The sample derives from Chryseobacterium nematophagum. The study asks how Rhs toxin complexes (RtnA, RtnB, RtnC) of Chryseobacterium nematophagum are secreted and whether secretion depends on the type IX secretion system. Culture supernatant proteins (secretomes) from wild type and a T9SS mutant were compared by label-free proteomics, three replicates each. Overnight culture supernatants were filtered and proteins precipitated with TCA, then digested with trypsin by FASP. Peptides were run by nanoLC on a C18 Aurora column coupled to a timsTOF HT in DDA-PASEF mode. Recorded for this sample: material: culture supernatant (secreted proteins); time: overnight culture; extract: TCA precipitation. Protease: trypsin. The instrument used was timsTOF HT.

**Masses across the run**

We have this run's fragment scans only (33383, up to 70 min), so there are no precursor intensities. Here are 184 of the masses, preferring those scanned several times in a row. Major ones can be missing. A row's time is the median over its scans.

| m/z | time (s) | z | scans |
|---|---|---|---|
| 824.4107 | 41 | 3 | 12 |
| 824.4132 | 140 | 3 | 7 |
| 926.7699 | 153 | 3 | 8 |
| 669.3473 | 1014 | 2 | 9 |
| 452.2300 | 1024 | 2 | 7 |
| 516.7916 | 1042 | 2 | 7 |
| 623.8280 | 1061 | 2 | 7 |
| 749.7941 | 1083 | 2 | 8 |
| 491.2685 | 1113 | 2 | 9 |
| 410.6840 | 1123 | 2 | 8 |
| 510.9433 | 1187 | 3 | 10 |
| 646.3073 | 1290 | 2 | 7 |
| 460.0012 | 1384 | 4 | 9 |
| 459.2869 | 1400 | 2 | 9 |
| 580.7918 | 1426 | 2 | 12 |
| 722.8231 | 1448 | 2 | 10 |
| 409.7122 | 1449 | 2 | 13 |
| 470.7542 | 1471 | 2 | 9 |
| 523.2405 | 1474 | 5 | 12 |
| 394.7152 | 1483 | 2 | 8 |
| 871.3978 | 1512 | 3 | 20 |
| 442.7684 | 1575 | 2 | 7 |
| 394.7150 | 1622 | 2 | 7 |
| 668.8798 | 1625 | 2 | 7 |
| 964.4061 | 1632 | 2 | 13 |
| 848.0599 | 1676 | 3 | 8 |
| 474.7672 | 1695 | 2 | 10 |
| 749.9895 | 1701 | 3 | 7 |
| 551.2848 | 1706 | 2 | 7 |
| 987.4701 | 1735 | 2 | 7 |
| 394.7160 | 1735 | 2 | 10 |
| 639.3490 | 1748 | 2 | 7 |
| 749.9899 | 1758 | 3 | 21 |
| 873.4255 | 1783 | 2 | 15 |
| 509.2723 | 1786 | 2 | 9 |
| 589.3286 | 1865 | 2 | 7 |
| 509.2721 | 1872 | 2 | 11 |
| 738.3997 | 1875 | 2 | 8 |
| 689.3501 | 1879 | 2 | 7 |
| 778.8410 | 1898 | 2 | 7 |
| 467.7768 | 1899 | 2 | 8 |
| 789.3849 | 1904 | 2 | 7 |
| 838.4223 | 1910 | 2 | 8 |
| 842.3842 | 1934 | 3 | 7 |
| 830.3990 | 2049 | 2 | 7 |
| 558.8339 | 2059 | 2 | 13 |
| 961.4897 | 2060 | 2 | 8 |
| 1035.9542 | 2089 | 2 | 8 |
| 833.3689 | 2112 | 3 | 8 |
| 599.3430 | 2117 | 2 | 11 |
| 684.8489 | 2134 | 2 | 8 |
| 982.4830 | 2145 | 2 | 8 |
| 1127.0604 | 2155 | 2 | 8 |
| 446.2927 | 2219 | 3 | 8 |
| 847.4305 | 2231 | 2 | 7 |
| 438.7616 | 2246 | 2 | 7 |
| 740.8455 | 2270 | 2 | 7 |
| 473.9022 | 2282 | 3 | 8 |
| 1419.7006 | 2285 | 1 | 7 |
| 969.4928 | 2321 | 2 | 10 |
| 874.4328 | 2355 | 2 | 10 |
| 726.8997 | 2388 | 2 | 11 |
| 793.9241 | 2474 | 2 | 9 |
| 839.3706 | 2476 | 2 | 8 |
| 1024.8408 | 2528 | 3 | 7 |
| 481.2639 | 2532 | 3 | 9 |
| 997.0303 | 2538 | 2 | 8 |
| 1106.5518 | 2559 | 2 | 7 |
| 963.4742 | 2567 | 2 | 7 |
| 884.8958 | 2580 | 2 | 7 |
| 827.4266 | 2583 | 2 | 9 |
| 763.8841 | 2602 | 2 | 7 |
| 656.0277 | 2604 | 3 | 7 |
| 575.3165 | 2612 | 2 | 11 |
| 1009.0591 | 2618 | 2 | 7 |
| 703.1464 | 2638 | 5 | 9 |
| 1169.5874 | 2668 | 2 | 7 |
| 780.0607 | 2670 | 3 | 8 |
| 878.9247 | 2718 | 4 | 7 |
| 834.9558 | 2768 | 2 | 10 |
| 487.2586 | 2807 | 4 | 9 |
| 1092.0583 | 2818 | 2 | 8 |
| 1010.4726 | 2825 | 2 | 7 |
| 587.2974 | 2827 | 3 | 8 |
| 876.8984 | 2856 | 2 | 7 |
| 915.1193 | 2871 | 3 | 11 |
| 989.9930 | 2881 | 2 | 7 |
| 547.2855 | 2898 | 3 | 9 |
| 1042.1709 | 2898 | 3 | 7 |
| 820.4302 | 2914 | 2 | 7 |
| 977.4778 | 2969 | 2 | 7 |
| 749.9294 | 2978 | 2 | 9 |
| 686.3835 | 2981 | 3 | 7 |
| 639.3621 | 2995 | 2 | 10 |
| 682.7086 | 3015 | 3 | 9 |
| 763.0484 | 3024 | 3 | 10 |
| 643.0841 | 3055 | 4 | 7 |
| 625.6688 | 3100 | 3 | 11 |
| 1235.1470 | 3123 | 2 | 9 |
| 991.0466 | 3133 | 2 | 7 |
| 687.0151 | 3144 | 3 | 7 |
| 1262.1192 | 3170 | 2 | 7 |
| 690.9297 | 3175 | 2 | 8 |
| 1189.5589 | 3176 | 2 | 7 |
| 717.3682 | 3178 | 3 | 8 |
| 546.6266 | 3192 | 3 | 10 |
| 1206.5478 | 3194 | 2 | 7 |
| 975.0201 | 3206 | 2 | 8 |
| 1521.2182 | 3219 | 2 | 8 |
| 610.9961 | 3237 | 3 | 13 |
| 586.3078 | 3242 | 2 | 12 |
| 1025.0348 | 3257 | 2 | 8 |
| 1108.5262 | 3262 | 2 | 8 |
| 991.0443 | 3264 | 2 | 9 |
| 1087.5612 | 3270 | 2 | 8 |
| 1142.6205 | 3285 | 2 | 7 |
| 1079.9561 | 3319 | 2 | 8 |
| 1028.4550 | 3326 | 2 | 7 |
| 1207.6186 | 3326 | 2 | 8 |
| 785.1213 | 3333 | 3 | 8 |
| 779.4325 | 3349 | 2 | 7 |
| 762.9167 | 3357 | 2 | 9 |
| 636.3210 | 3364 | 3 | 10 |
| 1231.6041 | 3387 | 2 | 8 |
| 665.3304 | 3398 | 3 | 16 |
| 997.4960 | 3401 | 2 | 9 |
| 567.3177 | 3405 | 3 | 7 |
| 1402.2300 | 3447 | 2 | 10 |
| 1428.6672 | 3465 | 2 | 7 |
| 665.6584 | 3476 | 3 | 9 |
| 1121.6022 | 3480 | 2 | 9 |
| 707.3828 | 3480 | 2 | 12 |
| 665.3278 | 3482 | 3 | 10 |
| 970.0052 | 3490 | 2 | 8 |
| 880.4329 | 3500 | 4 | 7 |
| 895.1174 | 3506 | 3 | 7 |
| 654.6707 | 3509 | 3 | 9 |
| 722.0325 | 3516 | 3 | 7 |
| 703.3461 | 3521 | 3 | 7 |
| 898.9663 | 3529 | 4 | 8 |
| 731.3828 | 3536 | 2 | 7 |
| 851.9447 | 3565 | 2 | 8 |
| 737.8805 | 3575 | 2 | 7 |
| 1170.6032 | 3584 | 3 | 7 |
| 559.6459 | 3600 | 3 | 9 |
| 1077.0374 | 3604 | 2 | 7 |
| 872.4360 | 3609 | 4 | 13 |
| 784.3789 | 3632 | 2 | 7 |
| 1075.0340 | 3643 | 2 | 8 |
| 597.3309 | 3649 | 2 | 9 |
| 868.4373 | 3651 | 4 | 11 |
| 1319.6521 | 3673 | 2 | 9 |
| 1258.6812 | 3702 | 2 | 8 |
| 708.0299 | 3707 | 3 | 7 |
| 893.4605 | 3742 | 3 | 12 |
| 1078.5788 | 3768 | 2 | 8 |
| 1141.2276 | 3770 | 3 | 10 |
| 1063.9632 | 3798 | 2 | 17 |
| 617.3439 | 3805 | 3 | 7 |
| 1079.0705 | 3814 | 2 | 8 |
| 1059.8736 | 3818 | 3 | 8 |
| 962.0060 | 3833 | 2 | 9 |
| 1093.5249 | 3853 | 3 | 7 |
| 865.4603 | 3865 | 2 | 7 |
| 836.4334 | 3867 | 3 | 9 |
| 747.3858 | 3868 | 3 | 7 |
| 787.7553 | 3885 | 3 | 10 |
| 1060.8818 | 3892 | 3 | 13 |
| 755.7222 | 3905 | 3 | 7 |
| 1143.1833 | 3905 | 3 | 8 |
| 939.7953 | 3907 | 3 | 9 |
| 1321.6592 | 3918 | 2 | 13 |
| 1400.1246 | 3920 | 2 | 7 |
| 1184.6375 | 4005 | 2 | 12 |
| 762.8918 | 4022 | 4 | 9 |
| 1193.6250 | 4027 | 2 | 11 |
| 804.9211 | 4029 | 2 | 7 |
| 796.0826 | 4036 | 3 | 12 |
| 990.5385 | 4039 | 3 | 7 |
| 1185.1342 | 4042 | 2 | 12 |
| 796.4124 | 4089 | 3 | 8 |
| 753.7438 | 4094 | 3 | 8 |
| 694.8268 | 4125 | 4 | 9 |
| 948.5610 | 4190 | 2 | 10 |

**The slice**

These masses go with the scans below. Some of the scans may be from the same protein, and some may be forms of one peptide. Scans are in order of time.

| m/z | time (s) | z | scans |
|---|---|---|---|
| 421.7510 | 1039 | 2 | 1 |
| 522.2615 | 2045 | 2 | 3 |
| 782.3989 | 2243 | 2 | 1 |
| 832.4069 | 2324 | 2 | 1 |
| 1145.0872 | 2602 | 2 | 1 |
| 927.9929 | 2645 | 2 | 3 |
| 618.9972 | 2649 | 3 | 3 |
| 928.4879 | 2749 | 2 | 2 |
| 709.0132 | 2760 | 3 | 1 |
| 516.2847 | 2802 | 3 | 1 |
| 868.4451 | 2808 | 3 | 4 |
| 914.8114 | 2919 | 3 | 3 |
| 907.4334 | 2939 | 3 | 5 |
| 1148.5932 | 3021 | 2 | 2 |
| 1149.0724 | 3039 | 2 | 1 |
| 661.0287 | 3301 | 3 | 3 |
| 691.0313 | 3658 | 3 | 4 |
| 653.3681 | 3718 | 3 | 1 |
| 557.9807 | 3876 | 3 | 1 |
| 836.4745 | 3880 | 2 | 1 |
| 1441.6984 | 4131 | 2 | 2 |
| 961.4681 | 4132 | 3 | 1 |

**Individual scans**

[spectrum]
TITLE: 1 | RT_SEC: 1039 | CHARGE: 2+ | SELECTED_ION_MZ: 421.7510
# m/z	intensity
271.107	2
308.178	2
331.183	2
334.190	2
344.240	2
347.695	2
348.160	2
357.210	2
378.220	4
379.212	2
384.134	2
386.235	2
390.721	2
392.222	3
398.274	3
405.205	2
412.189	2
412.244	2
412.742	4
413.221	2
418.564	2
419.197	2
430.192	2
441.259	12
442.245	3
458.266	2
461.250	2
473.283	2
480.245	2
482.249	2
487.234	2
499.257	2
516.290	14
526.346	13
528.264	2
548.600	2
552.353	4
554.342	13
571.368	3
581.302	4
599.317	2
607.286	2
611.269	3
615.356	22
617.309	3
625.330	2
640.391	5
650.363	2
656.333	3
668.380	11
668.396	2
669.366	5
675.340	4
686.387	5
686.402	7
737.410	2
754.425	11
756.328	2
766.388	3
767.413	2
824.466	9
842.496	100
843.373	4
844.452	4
Interpretation: ARVNLNR (prob. 99%)
Source protein: RagB/SusD family nutrient uptake outer membrane protein (D1632_03600, A0A3M7LG37)
Peaks accounted for: p (842.496) | y5 (615.356) | y4 (516.290) | b5 (554.342) | a5 (526.346) | b4 (441.259) | b6 (668.380) | y6-NH3 (754.425) | a6 (640.391) | p-H2O(2+) (412.742) | b6-H2O (650.363) | y4-NH3 (499.257) | y5(2+) (308.178) | y6(2+) (386.235)

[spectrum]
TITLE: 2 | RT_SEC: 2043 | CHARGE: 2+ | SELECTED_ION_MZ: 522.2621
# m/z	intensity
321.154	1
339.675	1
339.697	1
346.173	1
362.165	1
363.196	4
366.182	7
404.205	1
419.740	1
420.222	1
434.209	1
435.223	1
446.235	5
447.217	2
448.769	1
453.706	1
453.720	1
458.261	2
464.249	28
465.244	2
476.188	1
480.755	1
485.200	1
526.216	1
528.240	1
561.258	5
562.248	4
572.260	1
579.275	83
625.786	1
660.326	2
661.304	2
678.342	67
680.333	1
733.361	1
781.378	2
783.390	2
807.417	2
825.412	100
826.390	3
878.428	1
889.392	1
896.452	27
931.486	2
Interpretation: FAFVDTTSR (prob. 99%)
Source protein: RagB/SusD family nutrient uptake outer membrane protein (D1632_03600, A0A3M7LG37)
Peaks accounted for: y7 (825.412) | y5 (579.275) | y6 (678.342) | y4 (464.249) | y8 (896.452) | b3 (366.182) | y5-H2O (561.258) | y4-H2O (446.235) | y5-NH3 (562.248) | y3 (363.196) | b4 (465.244) | y6-H2O (660.326) | y4-NH3 (447.217) | y3-NH3 (346.173) | y8-H2O (878.428) | y7-H2O(2+) (404.205) | y6(2+) (339.675)

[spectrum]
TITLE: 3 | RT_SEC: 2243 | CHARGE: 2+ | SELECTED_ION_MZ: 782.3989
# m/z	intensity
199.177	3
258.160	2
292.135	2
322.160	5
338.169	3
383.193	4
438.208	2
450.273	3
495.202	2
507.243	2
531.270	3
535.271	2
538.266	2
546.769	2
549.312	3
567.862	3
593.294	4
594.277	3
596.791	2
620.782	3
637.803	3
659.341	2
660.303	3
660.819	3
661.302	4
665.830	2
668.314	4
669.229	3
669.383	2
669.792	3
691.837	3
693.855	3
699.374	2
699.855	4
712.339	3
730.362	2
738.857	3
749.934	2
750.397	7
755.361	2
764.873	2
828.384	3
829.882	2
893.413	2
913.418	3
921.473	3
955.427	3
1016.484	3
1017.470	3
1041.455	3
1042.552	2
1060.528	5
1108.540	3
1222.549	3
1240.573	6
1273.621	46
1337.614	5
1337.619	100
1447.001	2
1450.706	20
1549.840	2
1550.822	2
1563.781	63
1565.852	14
Interpretation: LLPGDLQDKFDM(ox)R (prob. 90%)
Source protein: SDR family oxidoreductase (D1632_04455, A0A3M7LD36)
Peaks accounted for: p (1563.781) | y11-CH4SO (1273.621) | y12 (1450.706) | p-CH4SO(2+) (750.397) | y10 (1240.573) | y2 (322.160) | y11 (1337.614) | y10(2+) (620.782) | y11-H2O(2+) (660.303) | y10-H2O (1222.549) | y7 (955.427) | y5 (712.339) | a2 (199.177)

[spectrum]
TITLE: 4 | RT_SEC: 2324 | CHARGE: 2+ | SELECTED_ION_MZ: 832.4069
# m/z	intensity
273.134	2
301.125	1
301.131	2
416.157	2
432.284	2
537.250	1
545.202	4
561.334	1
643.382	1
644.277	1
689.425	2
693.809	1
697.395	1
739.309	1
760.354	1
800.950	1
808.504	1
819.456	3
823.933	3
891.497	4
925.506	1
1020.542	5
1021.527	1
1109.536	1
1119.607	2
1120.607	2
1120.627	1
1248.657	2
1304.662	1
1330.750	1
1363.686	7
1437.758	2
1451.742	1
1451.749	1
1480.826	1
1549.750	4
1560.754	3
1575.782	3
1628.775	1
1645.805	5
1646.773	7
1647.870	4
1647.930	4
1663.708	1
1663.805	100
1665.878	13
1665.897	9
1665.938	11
Interpretation: NWDEVEAMKEATLK (prob. 99%)
Source protein: SDR family oxidoreductase (D1632_04455, A0A3M7LD36)
Peaks accounted for: p (1663.805) | y12 (1363.686) | y9 (1020.542) | y8 (891.497) | y13 (1549.750) | b4 (545.202) | b3 (416.157) | a2 (273.134) | b2 (301.131) | y4 (432.284) | y11 (1248.657) | y6 (689.425) | y10 13C (1120.607) | y10 (1119.607) | b5 (644.277) | b12-H2O(2+) (693.809) | y5 (561.334)

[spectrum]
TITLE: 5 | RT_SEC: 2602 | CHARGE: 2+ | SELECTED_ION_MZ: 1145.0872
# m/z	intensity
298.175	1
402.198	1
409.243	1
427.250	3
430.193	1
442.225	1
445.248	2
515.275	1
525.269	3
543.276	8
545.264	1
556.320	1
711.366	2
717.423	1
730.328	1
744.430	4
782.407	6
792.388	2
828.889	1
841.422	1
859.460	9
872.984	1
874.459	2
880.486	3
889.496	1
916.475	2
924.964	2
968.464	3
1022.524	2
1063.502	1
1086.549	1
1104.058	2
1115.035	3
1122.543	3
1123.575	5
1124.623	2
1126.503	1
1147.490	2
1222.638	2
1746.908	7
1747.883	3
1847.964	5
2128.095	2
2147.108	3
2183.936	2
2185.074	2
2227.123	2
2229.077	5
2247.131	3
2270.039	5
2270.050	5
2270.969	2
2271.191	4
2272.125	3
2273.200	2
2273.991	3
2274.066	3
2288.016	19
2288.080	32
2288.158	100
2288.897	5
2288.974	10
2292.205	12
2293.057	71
Interpretation: AAEGITPAAGEVVTYN(deam)SVLAQAR (prob. 98%)
Source protein: RagB/SusD family nutrient uptake outer membrane protein (D1632_03600, A0A3M7LG37)
Peaks accounted for: y8 (859.460) | b6 (543.276) | y17 (1746.908) | b9 (782.407) | y10 (1123.575) | y18 (1847.964) | y7 (744.430) | b11 (968.464) | b6-H2O (525.269) | y21 (2147.108) | y9 (1022.524) | b8 (711.366) | y11 (1222.638) | y4 (445.248) | b5 (442.225)

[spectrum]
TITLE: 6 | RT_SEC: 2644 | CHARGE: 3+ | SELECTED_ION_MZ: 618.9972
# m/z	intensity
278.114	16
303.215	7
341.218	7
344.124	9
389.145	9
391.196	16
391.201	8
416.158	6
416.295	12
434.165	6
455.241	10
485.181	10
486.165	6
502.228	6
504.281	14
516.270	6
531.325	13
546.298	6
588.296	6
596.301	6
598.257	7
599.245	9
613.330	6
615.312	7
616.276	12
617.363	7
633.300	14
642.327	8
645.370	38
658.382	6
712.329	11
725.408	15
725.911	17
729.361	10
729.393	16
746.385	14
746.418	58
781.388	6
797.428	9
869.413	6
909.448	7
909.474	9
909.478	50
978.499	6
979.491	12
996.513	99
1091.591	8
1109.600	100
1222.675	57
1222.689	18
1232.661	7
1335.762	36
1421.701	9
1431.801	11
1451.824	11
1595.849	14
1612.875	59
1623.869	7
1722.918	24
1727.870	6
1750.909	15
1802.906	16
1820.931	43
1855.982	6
Interpretation: NQYNILLSYTNDIRK (prob. 50%); alternatively NQYNLLLSYTNDIRK (prob. 50%)
Source protein: RagB/SusD family nutrient uptake outer membrane protein (D1632_03600, A0A3M7LG37)
Peaks accounted for (best match): y9 (1109.600) | y8 (996.513) | y13 (1612.875) | y6 (746.418) | y10 (1222.675) | y7 (909.478) | y5 (645.370) | y11 (1335.762) | y14-H2O (1722.918) | y12(2+) 13C (725.911) | int. YN (278.114) | y6-NH3 (729.393) | y12(2+) (725.408) | b5 (633.300) | int. YNIL (504.281) | y13-NH3 (1595.849) | b6 (746.385) | y4 (531.325) | y8-NH3 (979.491) | b5-NH3 (616.276) | y3 (416.295) | y12-H2O (1431.801) | y7(2+) (455.241) | b6-NH3 (729.361) | b3-NH3 (389.145) | int. YNI (391.201) | y9-H2O (1091.591) | y2 (303.215) | int. NIL (341.218) | y8-H2O (978.499) | y9-H2O(2+) (546.298)

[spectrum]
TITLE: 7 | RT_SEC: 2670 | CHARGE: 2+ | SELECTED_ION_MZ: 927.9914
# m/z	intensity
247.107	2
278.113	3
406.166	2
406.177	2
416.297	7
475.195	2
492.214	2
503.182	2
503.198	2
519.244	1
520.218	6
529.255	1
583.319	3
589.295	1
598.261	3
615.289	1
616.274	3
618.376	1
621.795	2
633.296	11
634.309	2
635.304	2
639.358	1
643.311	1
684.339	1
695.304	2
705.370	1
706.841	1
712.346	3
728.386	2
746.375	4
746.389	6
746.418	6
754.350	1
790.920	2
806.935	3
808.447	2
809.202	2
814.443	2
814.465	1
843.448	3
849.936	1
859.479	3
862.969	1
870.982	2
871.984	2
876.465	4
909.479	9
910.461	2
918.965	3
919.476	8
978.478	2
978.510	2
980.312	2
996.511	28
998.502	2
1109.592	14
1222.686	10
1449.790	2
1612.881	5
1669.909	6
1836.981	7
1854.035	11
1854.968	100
Interpretation: NQYNILLSYTNDIRK (prob. 50%); alternatively NQYNLLLSYTNDIRK (prob. 50%)
Source protein: RagB/SusD family nutrient uptake outer membrane protein (D1632_03600, A0A3M7LG37)
Peaks accounted for (best match): p (1854.968) | y8 (996.511) | y9 (1109.592) | b5 (633.296) | y10 (1222.686) | y7 (909.479) | p-NH3(2+) (919.476) | y3 (416.297) | b6 (746.389) | b4 (520.218) | y6 (746.418) | y13 (1612.881) | b5-NH3 (616.274) | b7 (859.479) | y13(2+) (806.935) | y8-H2O (978.510) | y12 (1449.790) | b4-NH3 (503.182) | b6-H2O (728.386) | b3 (406.177) | y14(2+) (870.982) | b5-H2O (615.289)

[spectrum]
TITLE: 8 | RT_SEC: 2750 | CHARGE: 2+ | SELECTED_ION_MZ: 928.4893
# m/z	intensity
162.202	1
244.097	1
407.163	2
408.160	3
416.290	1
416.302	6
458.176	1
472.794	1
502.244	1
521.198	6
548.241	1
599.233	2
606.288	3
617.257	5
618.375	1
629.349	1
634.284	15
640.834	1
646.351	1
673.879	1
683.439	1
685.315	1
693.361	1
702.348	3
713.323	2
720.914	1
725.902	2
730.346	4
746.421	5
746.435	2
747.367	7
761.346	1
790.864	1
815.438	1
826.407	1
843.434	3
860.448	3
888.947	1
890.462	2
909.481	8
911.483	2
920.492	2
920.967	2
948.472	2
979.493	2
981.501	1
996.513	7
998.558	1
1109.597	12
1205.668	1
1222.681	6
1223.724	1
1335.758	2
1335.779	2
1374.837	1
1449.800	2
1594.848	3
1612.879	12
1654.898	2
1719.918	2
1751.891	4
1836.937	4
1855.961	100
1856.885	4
Interpretation: NQ(deam)YNILLSYTNDIRK (prob. 50%); alternatively N(deam)QYNLLLSYTNDIRK (prob. 35%); alternatively N(deam)QYNILLSYTNDIRK (prob. 10%)
Source protein: RagB/SusD family nutrient uptake outer membrane protein (D1632_03600, A0A3M7LG37)
Peaks accounted for (best match): p (1855.961) | b5 (634.284) | y13 (1612.879) | y9 (1109.597) | y7 (909.481) | y8 (996.513) | b6 (747.367) | y10 (1222.681) | b4 (521.198) | y3 (416.302) | y6 (746.421) | b5-NH3 (617.257) | b6-NH3 (730.346) | a5 (606.288) | b7-NH3 (843.434) | y13-H2O (1594.848) | b7 (860.448) | y12 (1449.800) | b3 (407.163) | y11 (1335.758) | y8-NH3 (979.493) | y10-NH3 (1205.668) | b2 (244.097)

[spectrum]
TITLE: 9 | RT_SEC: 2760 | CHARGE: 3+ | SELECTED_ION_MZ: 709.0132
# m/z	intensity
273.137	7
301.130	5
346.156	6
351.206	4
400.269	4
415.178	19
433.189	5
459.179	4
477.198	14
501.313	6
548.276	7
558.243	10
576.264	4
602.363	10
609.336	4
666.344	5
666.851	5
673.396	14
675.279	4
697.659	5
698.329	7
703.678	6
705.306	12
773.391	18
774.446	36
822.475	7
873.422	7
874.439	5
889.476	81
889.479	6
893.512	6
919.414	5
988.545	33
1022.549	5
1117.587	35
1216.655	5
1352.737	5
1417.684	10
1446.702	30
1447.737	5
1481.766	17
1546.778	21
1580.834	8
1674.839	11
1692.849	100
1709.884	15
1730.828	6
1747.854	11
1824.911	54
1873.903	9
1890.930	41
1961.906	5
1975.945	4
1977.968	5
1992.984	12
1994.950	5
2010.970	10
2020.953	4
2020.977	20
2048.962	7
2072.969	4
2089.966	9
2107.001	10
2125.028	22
Compared with scan 4, the neutral mass is about 461.22 Da heavier. Shared peaks include scan 4's b2. Moved by the same mass: scan 4's y4 to 893.512 (y8 here), y5 to 1022.549 (y9 here), y8 to 1352.737 (y12 here), y9 to 1481.766 (y13 here), y10 to 1580.834 (y14 here).
Interpretation: NWDEVEAMKEATLKEFGK (prob. 99%)
Source protein: SDR family oxidoreductase (D1632_04455, A0A3M7LD36)
Peaks accounted for: y15-NH3 (1692.849) | y16 (1824.911) | p (2125.028) | y13 (1481.766) | y15 (1709.884) | y17-H2O (1992.984) | y17 (2010.970) | y14 (1580.834) | a2 (273.137) | y7 (822.475) | y8 (893.512) | b2 (301.130) | b17-NH3 (1961.906) | y12 (1352.737) | y9 (1022.549) | y3 (351.206)

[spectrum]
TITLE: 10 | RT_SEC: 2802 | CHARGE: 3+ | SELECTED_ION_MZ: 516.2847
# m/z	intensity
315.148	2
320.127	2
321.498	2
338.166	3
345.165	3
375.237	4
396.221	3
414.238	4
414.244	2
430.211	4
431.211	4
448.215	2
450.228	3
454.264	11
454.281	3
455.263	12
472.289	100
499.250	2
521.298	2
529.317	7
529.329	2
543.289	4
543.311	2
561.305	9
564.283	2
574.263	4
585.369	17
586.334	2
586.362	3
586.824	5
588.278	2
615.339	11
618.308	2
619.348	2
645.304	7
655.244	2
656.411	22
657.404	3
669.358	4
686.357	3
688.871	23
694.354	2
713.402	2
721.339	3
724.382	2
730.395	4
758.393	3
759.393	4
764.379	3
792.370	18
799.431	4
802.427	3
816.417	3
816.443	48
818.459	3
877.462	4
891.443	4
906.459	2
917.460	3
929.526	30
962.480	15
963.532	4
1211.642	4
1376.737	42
Interpretation: unknown

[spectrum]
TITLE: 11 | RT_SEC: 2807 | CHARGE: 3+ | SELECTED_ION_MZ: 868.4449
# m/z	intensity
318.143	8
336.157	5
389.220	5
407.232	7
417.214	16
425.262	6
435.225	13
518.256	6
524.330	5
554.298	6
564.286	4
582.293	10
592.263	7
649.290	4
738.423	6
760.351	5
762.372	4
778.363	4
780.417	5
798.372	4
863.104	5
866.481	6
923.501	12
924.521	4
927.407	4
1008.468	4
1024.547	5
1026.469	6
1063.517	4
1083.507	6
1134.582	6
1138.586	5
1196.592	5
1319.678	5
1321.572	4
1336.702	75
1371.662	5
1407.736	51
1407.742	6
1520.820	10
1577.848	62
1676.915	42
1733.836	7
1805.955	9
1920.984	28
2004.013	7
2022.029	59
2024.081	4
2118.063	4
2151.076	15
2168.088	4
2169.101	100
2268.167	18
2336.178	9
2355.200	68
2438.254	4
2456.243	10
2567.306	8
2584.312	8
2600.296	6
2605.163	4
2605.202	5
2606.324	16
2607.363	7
Interpretation: FTSVFTDEVGIAPTNTGQDVVLHR (prob. 99%)
Source protein: RagB/SusD family nutrient uptake outer membrane protein (D1632_03600, A0A3M7LG37)
Peaks accounted for: y20 (2169.101) | y12 (1336.702) | y22 (2355.200) | y15 (1577.848) | y19 (2022.029) | y13 (1407.736) | y16 (1676.915) | y18 (1920.984) | y21 (2268.167) | b4-H2O (417.214) | y20-H2O (2151.076) | b4 (435.225) | y8 (923.501) | b5 (582.293) | y14 (1520.820) | y23 (2456.243) | y17 (1805.955) | b3-H2O (318.143) | a4 (407.232) | y19-H2O (2004.013) | b10 (1083.507) | b9 (1026.469) | y21(2+) (1134.582) | y6 (738.423) | a5 (554.298) | y7 (866.481) | y3 (425.262) | y12-NH3 (1319.678) | y4 (524.330) | y15-H2O(2+) (780.417) | y9 (1024.547) | b11 (1196.592) | b3 (336.157) | y10 (1138.586) | y23-H2O (2438.254) | b7 (798.372) | b5-H2O (564.286) | b8 (927.407) | b9-H2O (1008.468)

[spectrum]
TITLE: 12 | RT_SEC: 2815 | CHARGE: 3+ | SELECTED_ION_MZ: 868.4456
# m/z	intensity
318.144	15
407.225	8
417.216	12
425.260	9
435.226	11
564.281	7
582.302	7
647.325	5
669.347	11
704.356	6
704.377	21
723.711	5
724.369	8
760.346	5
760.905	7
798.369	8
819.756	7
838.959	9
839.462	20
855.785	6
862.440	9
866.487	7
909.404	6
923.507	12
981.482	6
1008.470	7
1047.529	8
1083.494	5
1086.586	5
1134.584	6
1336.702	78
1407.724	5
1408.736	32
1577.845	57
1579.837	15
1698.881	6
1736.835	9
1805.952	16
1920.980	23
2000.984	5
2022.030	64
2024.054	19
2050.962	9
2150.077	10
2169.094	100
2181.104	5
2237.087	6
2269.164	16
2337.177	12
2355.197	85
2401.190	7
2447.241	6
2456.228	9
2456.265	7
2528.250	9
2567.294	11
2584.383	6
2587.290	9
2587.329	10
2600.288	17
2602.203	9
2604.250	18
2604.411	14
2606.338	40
The same precursor as scan 11 and at about the same time. Shared peaks include that scan's y15, y17, y18, y19, y20, y21(2+), y22 and y23.
Interpretation: FTSVFTDEVGIAPTNTGQDVVLHR (prob. 99%)
Source protein: RagB/SusD family nutrient uptake outer membrane protein (D1632_03600, A0A3M7LG37)
Peaks accounted for: y20 (2169.094) | y22 (2355.197) | y12 (1336.702) | y19 (2022.030) | y15 (1577.845) | y18 (1920.980) | y13(2+) (704.377) | y17 (1805.952) | b3-H2O (318.144) | b4-H2O (417.216) | y22-H2O (2337.177) | y8 (923.507) | b4 (435.226) | y16(2+) (838.959) | y3 (425.260) | y23 (2456.228) | p-H2O(3+) (862.440) | b7 (798.369) | b5 (582.302) | y14(2+) (760.905) | b9-H2O (1008.470) | b5-H2O (564.281) | y7 (866.487) | y21(2+) (1134.584) | b8-H2O (909.404) | y13 (1407.724) | b10 (1083.494)

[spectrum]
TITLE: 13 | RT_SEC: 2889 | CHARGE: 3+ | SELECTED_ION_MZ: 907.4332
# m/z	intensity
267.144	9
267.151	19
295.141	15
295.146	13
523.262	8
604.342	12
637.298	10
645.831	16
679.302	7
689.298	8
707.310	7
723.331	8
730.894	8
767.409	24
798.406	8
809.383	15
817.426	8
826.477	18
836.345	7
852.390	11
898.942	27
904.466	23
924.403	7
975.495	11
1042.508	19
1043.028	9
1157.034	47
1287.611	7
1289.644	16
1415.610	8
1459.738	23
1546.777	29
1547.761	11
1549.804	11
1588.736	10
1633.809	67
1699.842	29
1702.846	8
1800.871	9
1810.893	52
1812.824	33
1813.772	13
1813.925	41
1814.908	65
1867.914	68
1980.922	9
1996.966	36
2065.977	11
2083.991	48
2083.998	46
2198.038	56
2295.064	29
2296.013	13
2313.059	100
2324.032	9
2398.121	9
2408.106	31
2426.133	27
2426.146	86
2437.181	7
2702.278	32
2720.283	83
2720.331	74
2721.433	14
Interpretation: FFIDNSEAYSSGIWQAHYTTINR (prob. 99%)
Source protein: RagB/SusD family nutrient uptake outer membrane protein (D1632_03600, A0A3M7LG37)
Peaks accounted for: y20 (2313.059) | p (2720.283) | y16 (1867.914) | y14 (1633.809) | y19 (2198.038) | y18 (2083.991) | y20(2+) (1157.034) | y17 (1996.966) | y21-H2O (2408.106) | y20-H2O (2295.064) | y13 (1546.777) | y15(2+) (898.942) | y21 (2426.133) | y6 (767.409) | y12 (1459.738) | y7 (904.466) | y18(2+) (1042.508) | a2 (267.151) | y10 (1289.644) | y21(3+) (809.383) | y20-NH3 (2296.013) | b2 (295.146) | y5 (604.342) | y8 (975.495) | y18-H2O (2065.977) | b5 (637.298) | b4 (523.262) | b8 (924.403) | b6-NH3 (707.310) | b7-NH3 (836.345)

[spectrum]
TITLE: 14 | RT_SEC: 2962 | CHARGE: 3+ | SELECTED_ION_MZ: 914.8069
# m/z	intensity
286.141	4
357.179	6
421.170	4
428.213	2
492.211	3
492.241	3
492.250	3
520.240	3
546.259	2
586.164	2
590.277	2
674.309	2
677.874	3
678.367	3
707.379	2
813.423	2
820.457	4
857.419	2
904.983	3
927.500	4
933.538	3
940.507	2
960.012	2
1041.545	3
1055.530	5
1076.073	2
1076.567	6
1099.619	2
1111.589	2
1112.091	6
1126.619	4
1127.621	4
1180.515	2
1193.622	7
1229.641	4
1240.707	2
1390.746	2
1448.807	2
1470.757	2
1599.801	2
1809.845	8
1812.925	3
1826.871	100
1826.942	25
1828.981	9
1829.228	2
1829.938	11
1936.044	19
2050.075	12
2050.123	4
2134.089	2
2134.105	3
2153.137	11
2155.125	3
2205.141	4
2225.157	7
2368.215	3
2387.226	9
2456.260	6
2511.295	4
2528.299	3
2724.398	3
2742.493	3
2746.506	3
Interpretation: VDAAYATN(deam)PNYITSDVIIIDKYPGK (prob. 80%); alternatively VDAAYATNPNYITSDVIIIDKYPGK as its M+1 isotope (prob. 5%)
Source protein: RagB/SusD family nutrient uptake outer membrane protein (D1632_03600, A0A3M7LG37)
Peaks accounted for (best match): y17 (1936.044) | b17 (1809.845) | y21(2+) (1193.622) | y19(2+) (1076.567) | b4 (357.179) | y20(2+) (1112.091) | b3 (286.141) | y7 (820.457) | y20-H2O (2205.141) | y23-NH3 (2511.295) | b5 (520.240) | y21-H2O (2368.215) | y8 (933.538) | a5 (492.250) | y23 (2528.299) | y19-H2O (2134.105) | y13 (1448.807) | b7-H2O (674.309) | y17-NH3(2+) (960.012) | y6 (707.379)

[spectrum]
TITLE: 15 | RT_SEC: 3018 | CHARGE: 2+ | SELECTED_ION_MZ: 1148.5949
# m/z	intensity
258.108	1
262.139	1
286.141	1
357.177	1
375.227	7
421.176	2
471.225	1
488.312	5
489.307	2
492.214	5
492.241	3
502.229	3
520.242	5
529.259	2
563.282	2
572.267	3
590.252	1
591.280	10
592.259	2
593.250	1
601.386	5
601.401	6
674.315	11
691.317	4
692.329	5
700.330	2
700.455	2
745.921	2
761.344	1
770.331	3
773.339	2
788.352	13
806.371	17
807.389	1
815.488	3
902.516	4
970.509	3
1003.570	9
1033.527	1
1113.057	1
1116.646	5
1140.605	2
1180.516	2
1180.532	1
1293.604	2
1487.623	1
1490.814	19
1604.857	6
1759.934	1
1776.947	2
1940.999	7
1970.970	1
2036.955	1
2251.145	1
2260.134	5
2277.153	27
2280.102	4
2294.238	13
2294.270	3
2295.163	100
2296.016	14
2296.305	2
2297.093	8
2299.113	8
Interpretation: VDAAYATNPNYITSDVIIIDK (prob. 99%)
Source protein: RagB/SusD family nutrient uptake outer membrane protein (D1632_03600, A0A3M7LG37)
Peaks accounted for: y13 (1490.814) | b8 (806.371) | b8-H2O (788.352) | b7-H2O (674.315) | b6 (591.280) | y9 (1003.570) | y3 (375.227) | y14 (1604.857) | y4 (488.312) | b5 (520.242) | y5 (601.386) | b7 (692.329) | y10 (1116.646) | y8 (902.516) | b5-H2O (502.229) | y7 (815.488) | y17(2+) (970.509) | int. DAAY (421.176) | b12 (1293.604) | y16 (1776.947) | a6 (563.282) | y6 (700.455) | y13(2+) (745.921) | b3 (286.141) | y2 (262.139) | y16-NH3 (1759.934) | b11 (1180.532) | int. DAA (258.108) | b4 (357.177)

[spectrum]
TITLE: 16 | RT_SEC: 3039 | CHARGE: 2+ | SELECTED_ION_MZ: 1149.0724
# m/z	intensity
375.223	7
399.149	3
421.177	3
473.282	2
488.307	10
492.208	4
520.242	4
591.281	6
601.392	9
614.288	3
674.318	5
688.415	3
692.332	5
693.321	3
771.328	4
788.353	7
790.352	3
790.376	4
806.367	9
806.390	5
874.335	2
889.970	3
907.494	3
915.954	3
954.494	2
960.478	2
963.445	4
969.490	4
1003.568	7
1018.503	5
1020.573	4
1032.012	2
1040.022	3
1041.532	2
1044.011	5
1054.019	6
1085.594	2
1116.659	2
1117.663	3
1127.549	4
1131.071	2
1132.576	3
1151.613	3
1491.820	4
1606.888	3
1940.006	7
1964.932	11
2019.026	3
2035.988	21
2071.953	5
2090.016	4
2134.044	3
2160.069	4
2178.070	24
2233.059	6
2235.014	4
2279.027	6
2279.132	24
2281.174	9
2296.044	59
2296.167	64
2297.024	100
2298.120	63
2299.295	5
Compared with scan 15, the neutral mass is about 0.95 Da heavier. Shared peaks include scan 15's b6, b7, b8, y3, y4, y5, y9 and y10.
Interpretation: VDAAYATNPN(deam)YITSDVIIIDK (prob. 50%); alternatively VDAAYATNPNYITSDVIIIDK as its M+1 isotope (prob. 35%)
Source protein: RagB/SusD family nutrient uptake outer membrane protein (D1632_03600, A0A3M7LG37)
Peaks accounted for (best match): b19 (2035.988) | y4 (488.307) | b8 (806.367) | y5 (601.392) | y9 (1003.568) | y3 (375.223) | b8-H2O (788.353) | b6 (591.281) | b7 (692.332) | b7-H2O (674.318) | b5 (520.242) | y13 (1491.820) | b19-NH3 (2019.026) | b20-NH3 (2134.044) | y10 13C (1117.663) | y10 (1116.659)

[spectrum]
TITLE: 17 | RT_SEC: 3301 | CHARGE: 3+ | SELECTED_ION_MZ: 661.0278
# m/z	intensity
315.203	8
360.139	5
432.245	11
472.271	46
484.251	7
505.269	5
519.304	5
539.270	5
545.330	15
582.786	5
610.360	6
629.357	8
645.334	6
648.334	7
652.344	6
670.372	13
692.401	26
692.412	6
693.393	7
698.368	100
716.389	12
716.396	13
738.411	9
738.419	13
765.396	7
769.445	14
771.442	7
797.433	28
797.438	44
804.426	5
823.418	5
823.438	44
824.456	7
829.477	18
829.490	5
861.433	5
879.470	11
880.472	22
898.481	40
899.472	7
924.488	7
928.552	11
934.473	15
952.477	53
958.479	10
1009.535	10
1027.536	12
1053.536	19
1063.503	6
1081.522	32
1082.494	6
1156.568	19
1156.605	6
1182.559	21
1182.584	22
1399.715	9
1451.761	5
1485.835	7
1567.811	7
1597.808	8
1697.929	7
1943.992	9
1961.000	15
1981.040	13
Interpretation: unidentified
Several fragments fit a peptide of similar m/z: RLAMPEVTEEMFLDGLK (3+, m/z 660.34): y4 (432.245) | b4 (472.271) | y5 (545.330) | y6 (692.401) | b6 (698.368) | b7 (797.433) | y7 (823.438) | b8 (898.481) | y8 (952.477) | y9 (1081.522) | b10 (1156.568)

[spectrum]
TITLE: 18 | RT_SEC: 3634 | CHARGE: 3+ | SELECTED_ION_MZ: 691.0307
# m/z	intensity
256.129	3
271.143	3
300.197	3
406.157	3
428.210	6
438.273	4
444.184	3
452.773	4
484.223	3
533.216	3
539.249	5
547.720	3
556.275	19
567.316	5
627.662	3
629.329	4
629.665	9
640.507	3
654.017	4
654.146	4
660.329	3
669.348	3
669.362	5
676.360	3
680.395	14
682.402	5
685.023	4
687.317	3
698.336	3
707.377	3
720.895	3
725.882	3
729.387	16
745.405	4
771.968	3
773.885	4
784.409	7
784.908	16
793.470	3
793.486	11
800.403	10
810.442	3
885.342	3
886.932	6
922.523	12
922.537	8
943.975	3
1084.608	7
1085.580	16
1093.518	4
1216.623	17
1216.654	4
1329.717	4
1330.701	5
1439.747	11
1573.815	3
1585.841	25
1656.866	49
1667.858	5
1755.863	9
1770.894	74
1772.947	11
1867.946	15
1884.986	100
Interpretation: no reliable match

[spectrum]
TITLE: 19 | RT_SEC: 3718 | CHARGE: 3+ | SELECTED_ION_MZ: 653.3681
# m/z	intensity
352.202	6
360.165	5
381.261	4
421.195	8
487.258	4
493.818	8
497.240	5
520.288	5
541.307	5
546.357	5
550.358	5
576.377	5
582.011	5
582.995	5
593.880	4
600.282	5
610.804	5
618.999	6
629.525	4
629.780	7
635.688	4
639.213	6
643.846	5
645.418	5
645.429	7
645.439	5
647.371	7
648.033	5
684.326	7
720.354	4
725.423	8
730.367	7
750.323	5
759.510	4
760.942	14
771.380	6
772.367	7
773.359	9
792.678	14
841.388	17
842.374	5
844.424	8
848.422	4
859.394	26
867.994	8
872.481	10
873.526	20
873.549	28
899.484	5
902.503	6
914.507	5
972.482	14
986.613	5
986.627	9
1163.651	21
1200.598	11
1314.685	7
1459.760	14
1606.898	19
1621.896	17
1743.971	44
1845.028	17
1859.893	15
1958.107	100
Interpretation: LTHSAFDSILDIVLKGTK (prob. 99%)
Source protein: SDR family oxidoreductase (D1632_04455, A0A3M7LD36)
Peaks accounted for: p (1958.107) | y16 (1743.971) | y8 (873.549) | b8 (859.394) | y15 (1606.898) | b8-H2O (841.388) | y17 (1845.028) | b9 (972.482) | b11 (1200.598) | y16(2+) (872.481) | y9 (986.627) | y9(2+) (493.818) | b8-H2O(2+) (421.195) | p-H2O(3+) (647.371) | y6 (645.429) | b7 (772.367) | b3 (352.202) | y10(2+) (550.358) | y5 (546.357) | y17-NH3(2+) (914.507) | y11(2+) (593.880)

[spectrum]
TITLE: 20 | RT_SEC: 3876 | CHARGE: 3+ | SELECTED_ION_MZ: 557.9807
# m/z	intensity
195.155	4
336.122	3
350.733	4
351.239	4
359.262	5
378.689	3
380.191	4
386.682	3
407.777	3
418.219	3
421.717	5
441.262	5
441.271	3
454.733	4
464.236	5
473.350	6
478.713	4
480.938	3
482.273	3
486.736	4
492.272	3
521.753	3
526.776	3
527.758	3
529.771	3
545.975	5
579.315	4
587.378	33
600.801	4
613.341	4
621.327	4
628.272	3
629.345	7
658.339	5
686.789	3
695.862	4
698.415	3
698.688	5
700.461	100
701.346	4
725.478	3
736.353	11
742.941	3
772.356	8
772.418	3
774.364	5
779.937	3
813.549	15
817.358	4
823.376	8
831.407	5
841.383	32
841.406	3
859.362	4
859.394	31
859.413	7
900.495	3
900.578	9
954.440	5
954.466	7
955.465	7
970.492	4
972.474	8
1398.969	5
Against scan 19, this peptide measures about 286.16 Da lighter. The peaks in common include scan 19's b7, b8 and b9. Shifted by that mass, divided by the ion's charge: scan 19's y6 to 359.262 (y3 here), y8 to 587.378 (y5 here), y9 to 700.461 (y6 here), y9(2+) to 350.733 (y6(2+) here).
Interpretation: LTHSAFDSILDIVLK (prob. 99%)
Source protein: SDR family oxidoreductase (D1632_04455, A0A3M7LD36)
Peaks accounted for: y6 (700.461) | y5 (587.378) | b8-H2O (841.383) | b8 (859.394) | y7 (813.549) | y8 (900.578) | b9 (972.474) | b7 (772.356) | b9-H2O 13C (955.465) | b9-H2O (954.466) | y3 (359.262) | b11(2+) (600.801) | y6(2+) (350.733) | b9(2+) (486.736) | b7(2+) (386.682) | int. LDIV (441.271) | y14(2+) (779.937)

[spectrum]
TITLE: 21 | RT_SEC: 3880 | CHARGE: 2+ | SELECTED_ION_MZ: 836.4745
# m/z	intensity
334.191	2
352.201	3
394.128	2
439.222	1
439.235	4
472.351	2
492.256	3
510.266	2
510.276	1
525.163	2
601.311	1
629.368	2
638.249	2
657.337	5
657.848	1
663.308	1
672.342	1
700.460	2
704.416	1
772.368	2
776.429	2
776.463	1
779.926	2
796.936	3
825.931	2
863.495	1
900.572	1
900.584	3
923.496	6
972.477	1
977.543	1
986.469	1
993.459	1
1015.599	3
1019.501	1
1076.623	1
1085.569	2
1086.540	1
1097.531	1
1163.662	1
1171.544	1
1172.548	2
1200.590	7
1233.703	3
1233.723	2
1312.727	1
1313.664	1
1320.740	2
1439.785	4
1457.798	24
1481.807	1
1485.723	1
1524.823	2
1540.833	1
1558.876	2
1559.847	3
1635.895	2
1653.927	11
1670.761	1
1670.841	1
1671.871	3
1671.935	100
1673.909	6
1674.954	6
The same neutral mass as scan 20, at another charge and at about the same time. The peaks in common include scan 20's b7, b9, y6, y8 and y14(2+).
Interpretation: LTHSAFDSILDIVLK (prob. 99%)
Source protein: SDR family oxidoreductase (D1632_04455, A0A3M7LD36)
Peaks accounted for: p (1671.935) | y13 (1457.798) | b11 (1200.590) | b6 (657.337) | y13-H2O (1439.785) | b4 (439.235) | y11 (1233.703) | y9 (1015.599) | b3 (352.201) | b5-H2O (492.256) | y14 (1558.876) | b5 (510.266) | y12 (1320.740) | b7 (772.368) | y14(2+) (779.926) | y4 (472.351) | y6 (700.460) | b10 (1085.569) | b3-H2O (334.191) | y14-H2O (1540.833) | b12 (1313.664) | b9 (972.477) | y8 (900.572)
Looks chimeric with: DYDMLIFFSPQGIK (2+, m/z 837.42): b4 (525.163) | b5 (638.249) | y7 (776.429) | y8 (923.496)

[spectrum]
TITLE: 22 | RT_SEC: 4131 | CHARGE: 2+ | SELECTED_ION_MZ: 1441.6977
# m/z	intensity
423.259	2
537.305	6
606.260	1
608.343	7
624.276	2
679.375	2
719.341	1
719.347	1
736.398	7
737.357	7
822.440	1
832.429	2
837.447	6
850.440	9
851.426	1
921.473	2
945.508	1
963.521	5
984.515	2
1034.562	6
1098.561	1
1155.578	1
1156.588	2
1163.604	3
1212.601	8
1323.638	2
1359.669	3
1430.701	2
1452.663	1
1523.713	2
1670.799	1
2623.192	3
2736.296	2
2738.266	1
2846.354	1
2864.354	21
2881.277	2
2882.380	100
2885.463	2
Interpretation: LSEMYLILAEC(cam)EAFGGNFTGAANYIK (prob. 99%)
Source protein: RagB/SusD family nutrient uptake outer membrane protein (D1632_03600, A0A3M7LG37)
Peaks accounted for: p (2882.380) | b7 (850.440) | y12 (1212.601) | y7 (736.398) | b6 (737.357) | y5 (608.343) | y4 (537.305) | b9 (1034.562) | y8 (837.447) | b8 (963.521) | y13 (1359.669) | b10 (1163.604) | b24 (2623.192) | b7-H2O (832.429) | y3 (423.259) | b13 (1523.713) | y14 (1430.701) | y9 (984.515) | y6 (679.375) | b25 (2736.296) | b11 (1323.638) | y11 13C (1156.588) | b5 (624.276) | y11 (1155.578) | a7 (822.440) | b14 (1670.799) | b5-H2O (606.260) | y10 (1098.561) | b12 (1452.663) | b6-H2O (719.341) | b8-H2O (945.508)

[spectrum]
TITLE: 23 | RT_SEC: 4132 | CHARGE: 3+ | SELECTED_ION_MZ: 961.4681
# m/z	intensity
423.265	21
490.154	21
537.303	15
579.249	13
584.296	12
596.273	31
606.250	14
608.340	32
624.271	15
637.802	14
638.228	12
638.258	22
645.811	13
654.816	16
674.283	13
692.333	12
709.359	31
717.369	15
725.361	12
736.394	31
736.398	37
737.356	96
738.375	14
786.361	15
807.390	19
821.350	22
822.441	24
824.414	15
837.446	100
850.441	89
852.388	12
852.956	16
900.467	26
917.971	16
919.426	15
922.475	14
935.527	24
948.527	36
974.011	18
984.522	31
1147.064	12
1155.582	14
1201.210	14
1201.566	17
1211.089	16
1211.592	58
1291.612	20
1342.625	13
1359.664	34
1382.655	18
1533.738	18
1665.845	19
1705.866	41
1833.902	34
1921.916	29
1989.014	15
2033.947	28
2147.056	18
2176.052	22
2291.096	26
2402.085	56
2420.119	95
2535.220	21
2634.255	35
The same neutral mass as scan 22, at another charge and at about the same time. Shared peaks include scan 22's y3, y4, y5, y7, y8, y9, y11 and y13.
Interpretation: LSEMYLILAEC(cam)EAFGGNFTGAANYIK (prob. 90%)
Source protein: RagB/SusD family nutrient uptake outer membrane protein (D1632_03600, A0A3M7LG37)
Peaks accounted for: y8 (837.446) | b6 (737.356) | b7 (850.441) | y22(2+) (1211.592) | y7 (736.398) | y13 (1359.664) | y5 (608.340) | y9 (984.522) | a5 (596.273) | a6 (709.359) | a7 (822.441) | y23-H2O (2535.220) | y3 (423.265) | y4 (537.303) | b5 (624.271) | y11 (1155.582)

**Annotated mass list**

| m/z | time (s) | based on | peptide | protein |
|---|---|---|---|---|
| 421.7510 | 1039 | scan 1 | ARVNLNR | RagB/SusD family nutrient uptake outer membrane protein (A0A3M7LG37) |
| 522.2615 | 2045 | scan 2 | FAFVDTTSR | RagB/SusD family nutrient uptake outer membrane protein (A0A3M7LG37) |
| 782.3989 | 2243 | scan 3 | LLPGDLQDKFDM(ox)R | SDR family oxidoreductase (A0A3M7LD36) |
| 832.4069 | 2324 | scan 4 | NWDEVEAMKEATLK | SDR family oxidoreductase (A0A3M7LD36) |
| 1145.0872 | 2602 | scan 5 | AAEGITPAAGEVVTYN(deam)SVLAQAR | RagB/SusD family nutrient uptake outer membrane protein (A0A3M7LG37) |
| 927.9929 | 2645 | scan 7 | NQYNILLSYTNDIRK (I or L uncertain) | RagB/SusD family nutrient uptake outer membrane protein (A0A3M7LG37) |
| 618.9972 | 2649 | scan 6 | NQYNILLSYTNDIRK (I or L uncertain) | RagB/SusD family nutrient uptake outer membrane protein (A0A3M7LG37) |
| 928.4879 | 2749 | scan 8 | NQ(deam)YNILLSYTNDIRK (site uncertain) | RagB/SusD family nutrient uptake outer membrane protein (A0A3M7LG37) |
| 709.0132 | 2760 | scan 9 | NWDEVEAMKEATLKEFGK | SDR family oxidoreductase (A0A3M7LD36) |
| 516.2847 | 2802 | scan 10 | no label | - |
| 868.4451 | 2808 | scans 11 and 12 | FTSVFTDEVGIAPTNTGQDVVLHR | RagB/SusD family nutrient uptake outer membrane protein (A0A3M7LG37) |
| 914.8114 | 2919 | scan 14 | VDAAYATN(deam)PNYITSDVIIIDKYPGK (uncertain) | RagB/SusD family nutrient uptake outer membrane protein (A0A3M7LG37) |
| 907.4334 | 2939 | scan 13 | FFIDNSEAYSSGIWQAHYTTINR | RagB/SusD family nutrient uptake outer membrane protein (A0A3M7LG37) |
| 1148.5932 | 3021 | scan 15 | VDAAYATNPNYITSDVIIIDK | RagB/SusD family nutrient uptake outer membrane protein (A0A3M7LG37) |
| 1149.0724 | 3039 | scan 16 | VDAAYATNPN(deam)YITSDVIIIDK (uncertain) | RagB/SusD family nutrient uptake outer membrane protein (A0A3M7LG37) |
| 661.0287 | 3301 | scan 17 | no label | - |
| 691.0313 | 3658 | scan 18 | no label | - |
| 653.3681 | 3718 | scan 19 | LTHSAFDSILDIVLKGTK | SDR family oxidoreductase (A0A3M7LD36) |
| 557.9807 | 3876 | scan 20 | LTHSAFDSILDIVLK | SDR family oxidoreductase (A0A3M7LD36) |
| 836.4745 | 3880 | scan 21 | LTHSAFDSILDIVLK | SDR family oxidoreductase (A0A3M7LD36) |
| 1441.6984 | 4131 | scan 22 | LSEMYLILAEC(cam)EAFGGNFTGAANYIK | RagB/SusD family nutrient uptake outer membrane protein (A0A3M7LG37) |
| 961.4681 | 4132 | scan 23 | LSEMYLILAEC(cam)EAFGGNFTGAANYIK | RagB/SusD family nutrient uptake outer membrane protein (A0A3M7LG37) |

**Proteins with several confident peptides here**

- Scans 1, 2, 5, 6, 7, 8, 11, 12, 13, 14, 15, 16, 22 and 23: 9 peptides of RagB/SusD family nutrient uptake outer membrane protein (D1632_03600, A0A3M7LG37). These scans cover residues 68-114, 121-143, 226-232, 349-397 and 411-436 of its 536 residues.
- Scans 3, 4, 9, 19, 20 and 21: 5 peptides of SDR family oxidoreductase (D1632_04455, A0A3M7LD36). These scans cover residues 77-94, 113-130 and 209-221 of its 293 residues.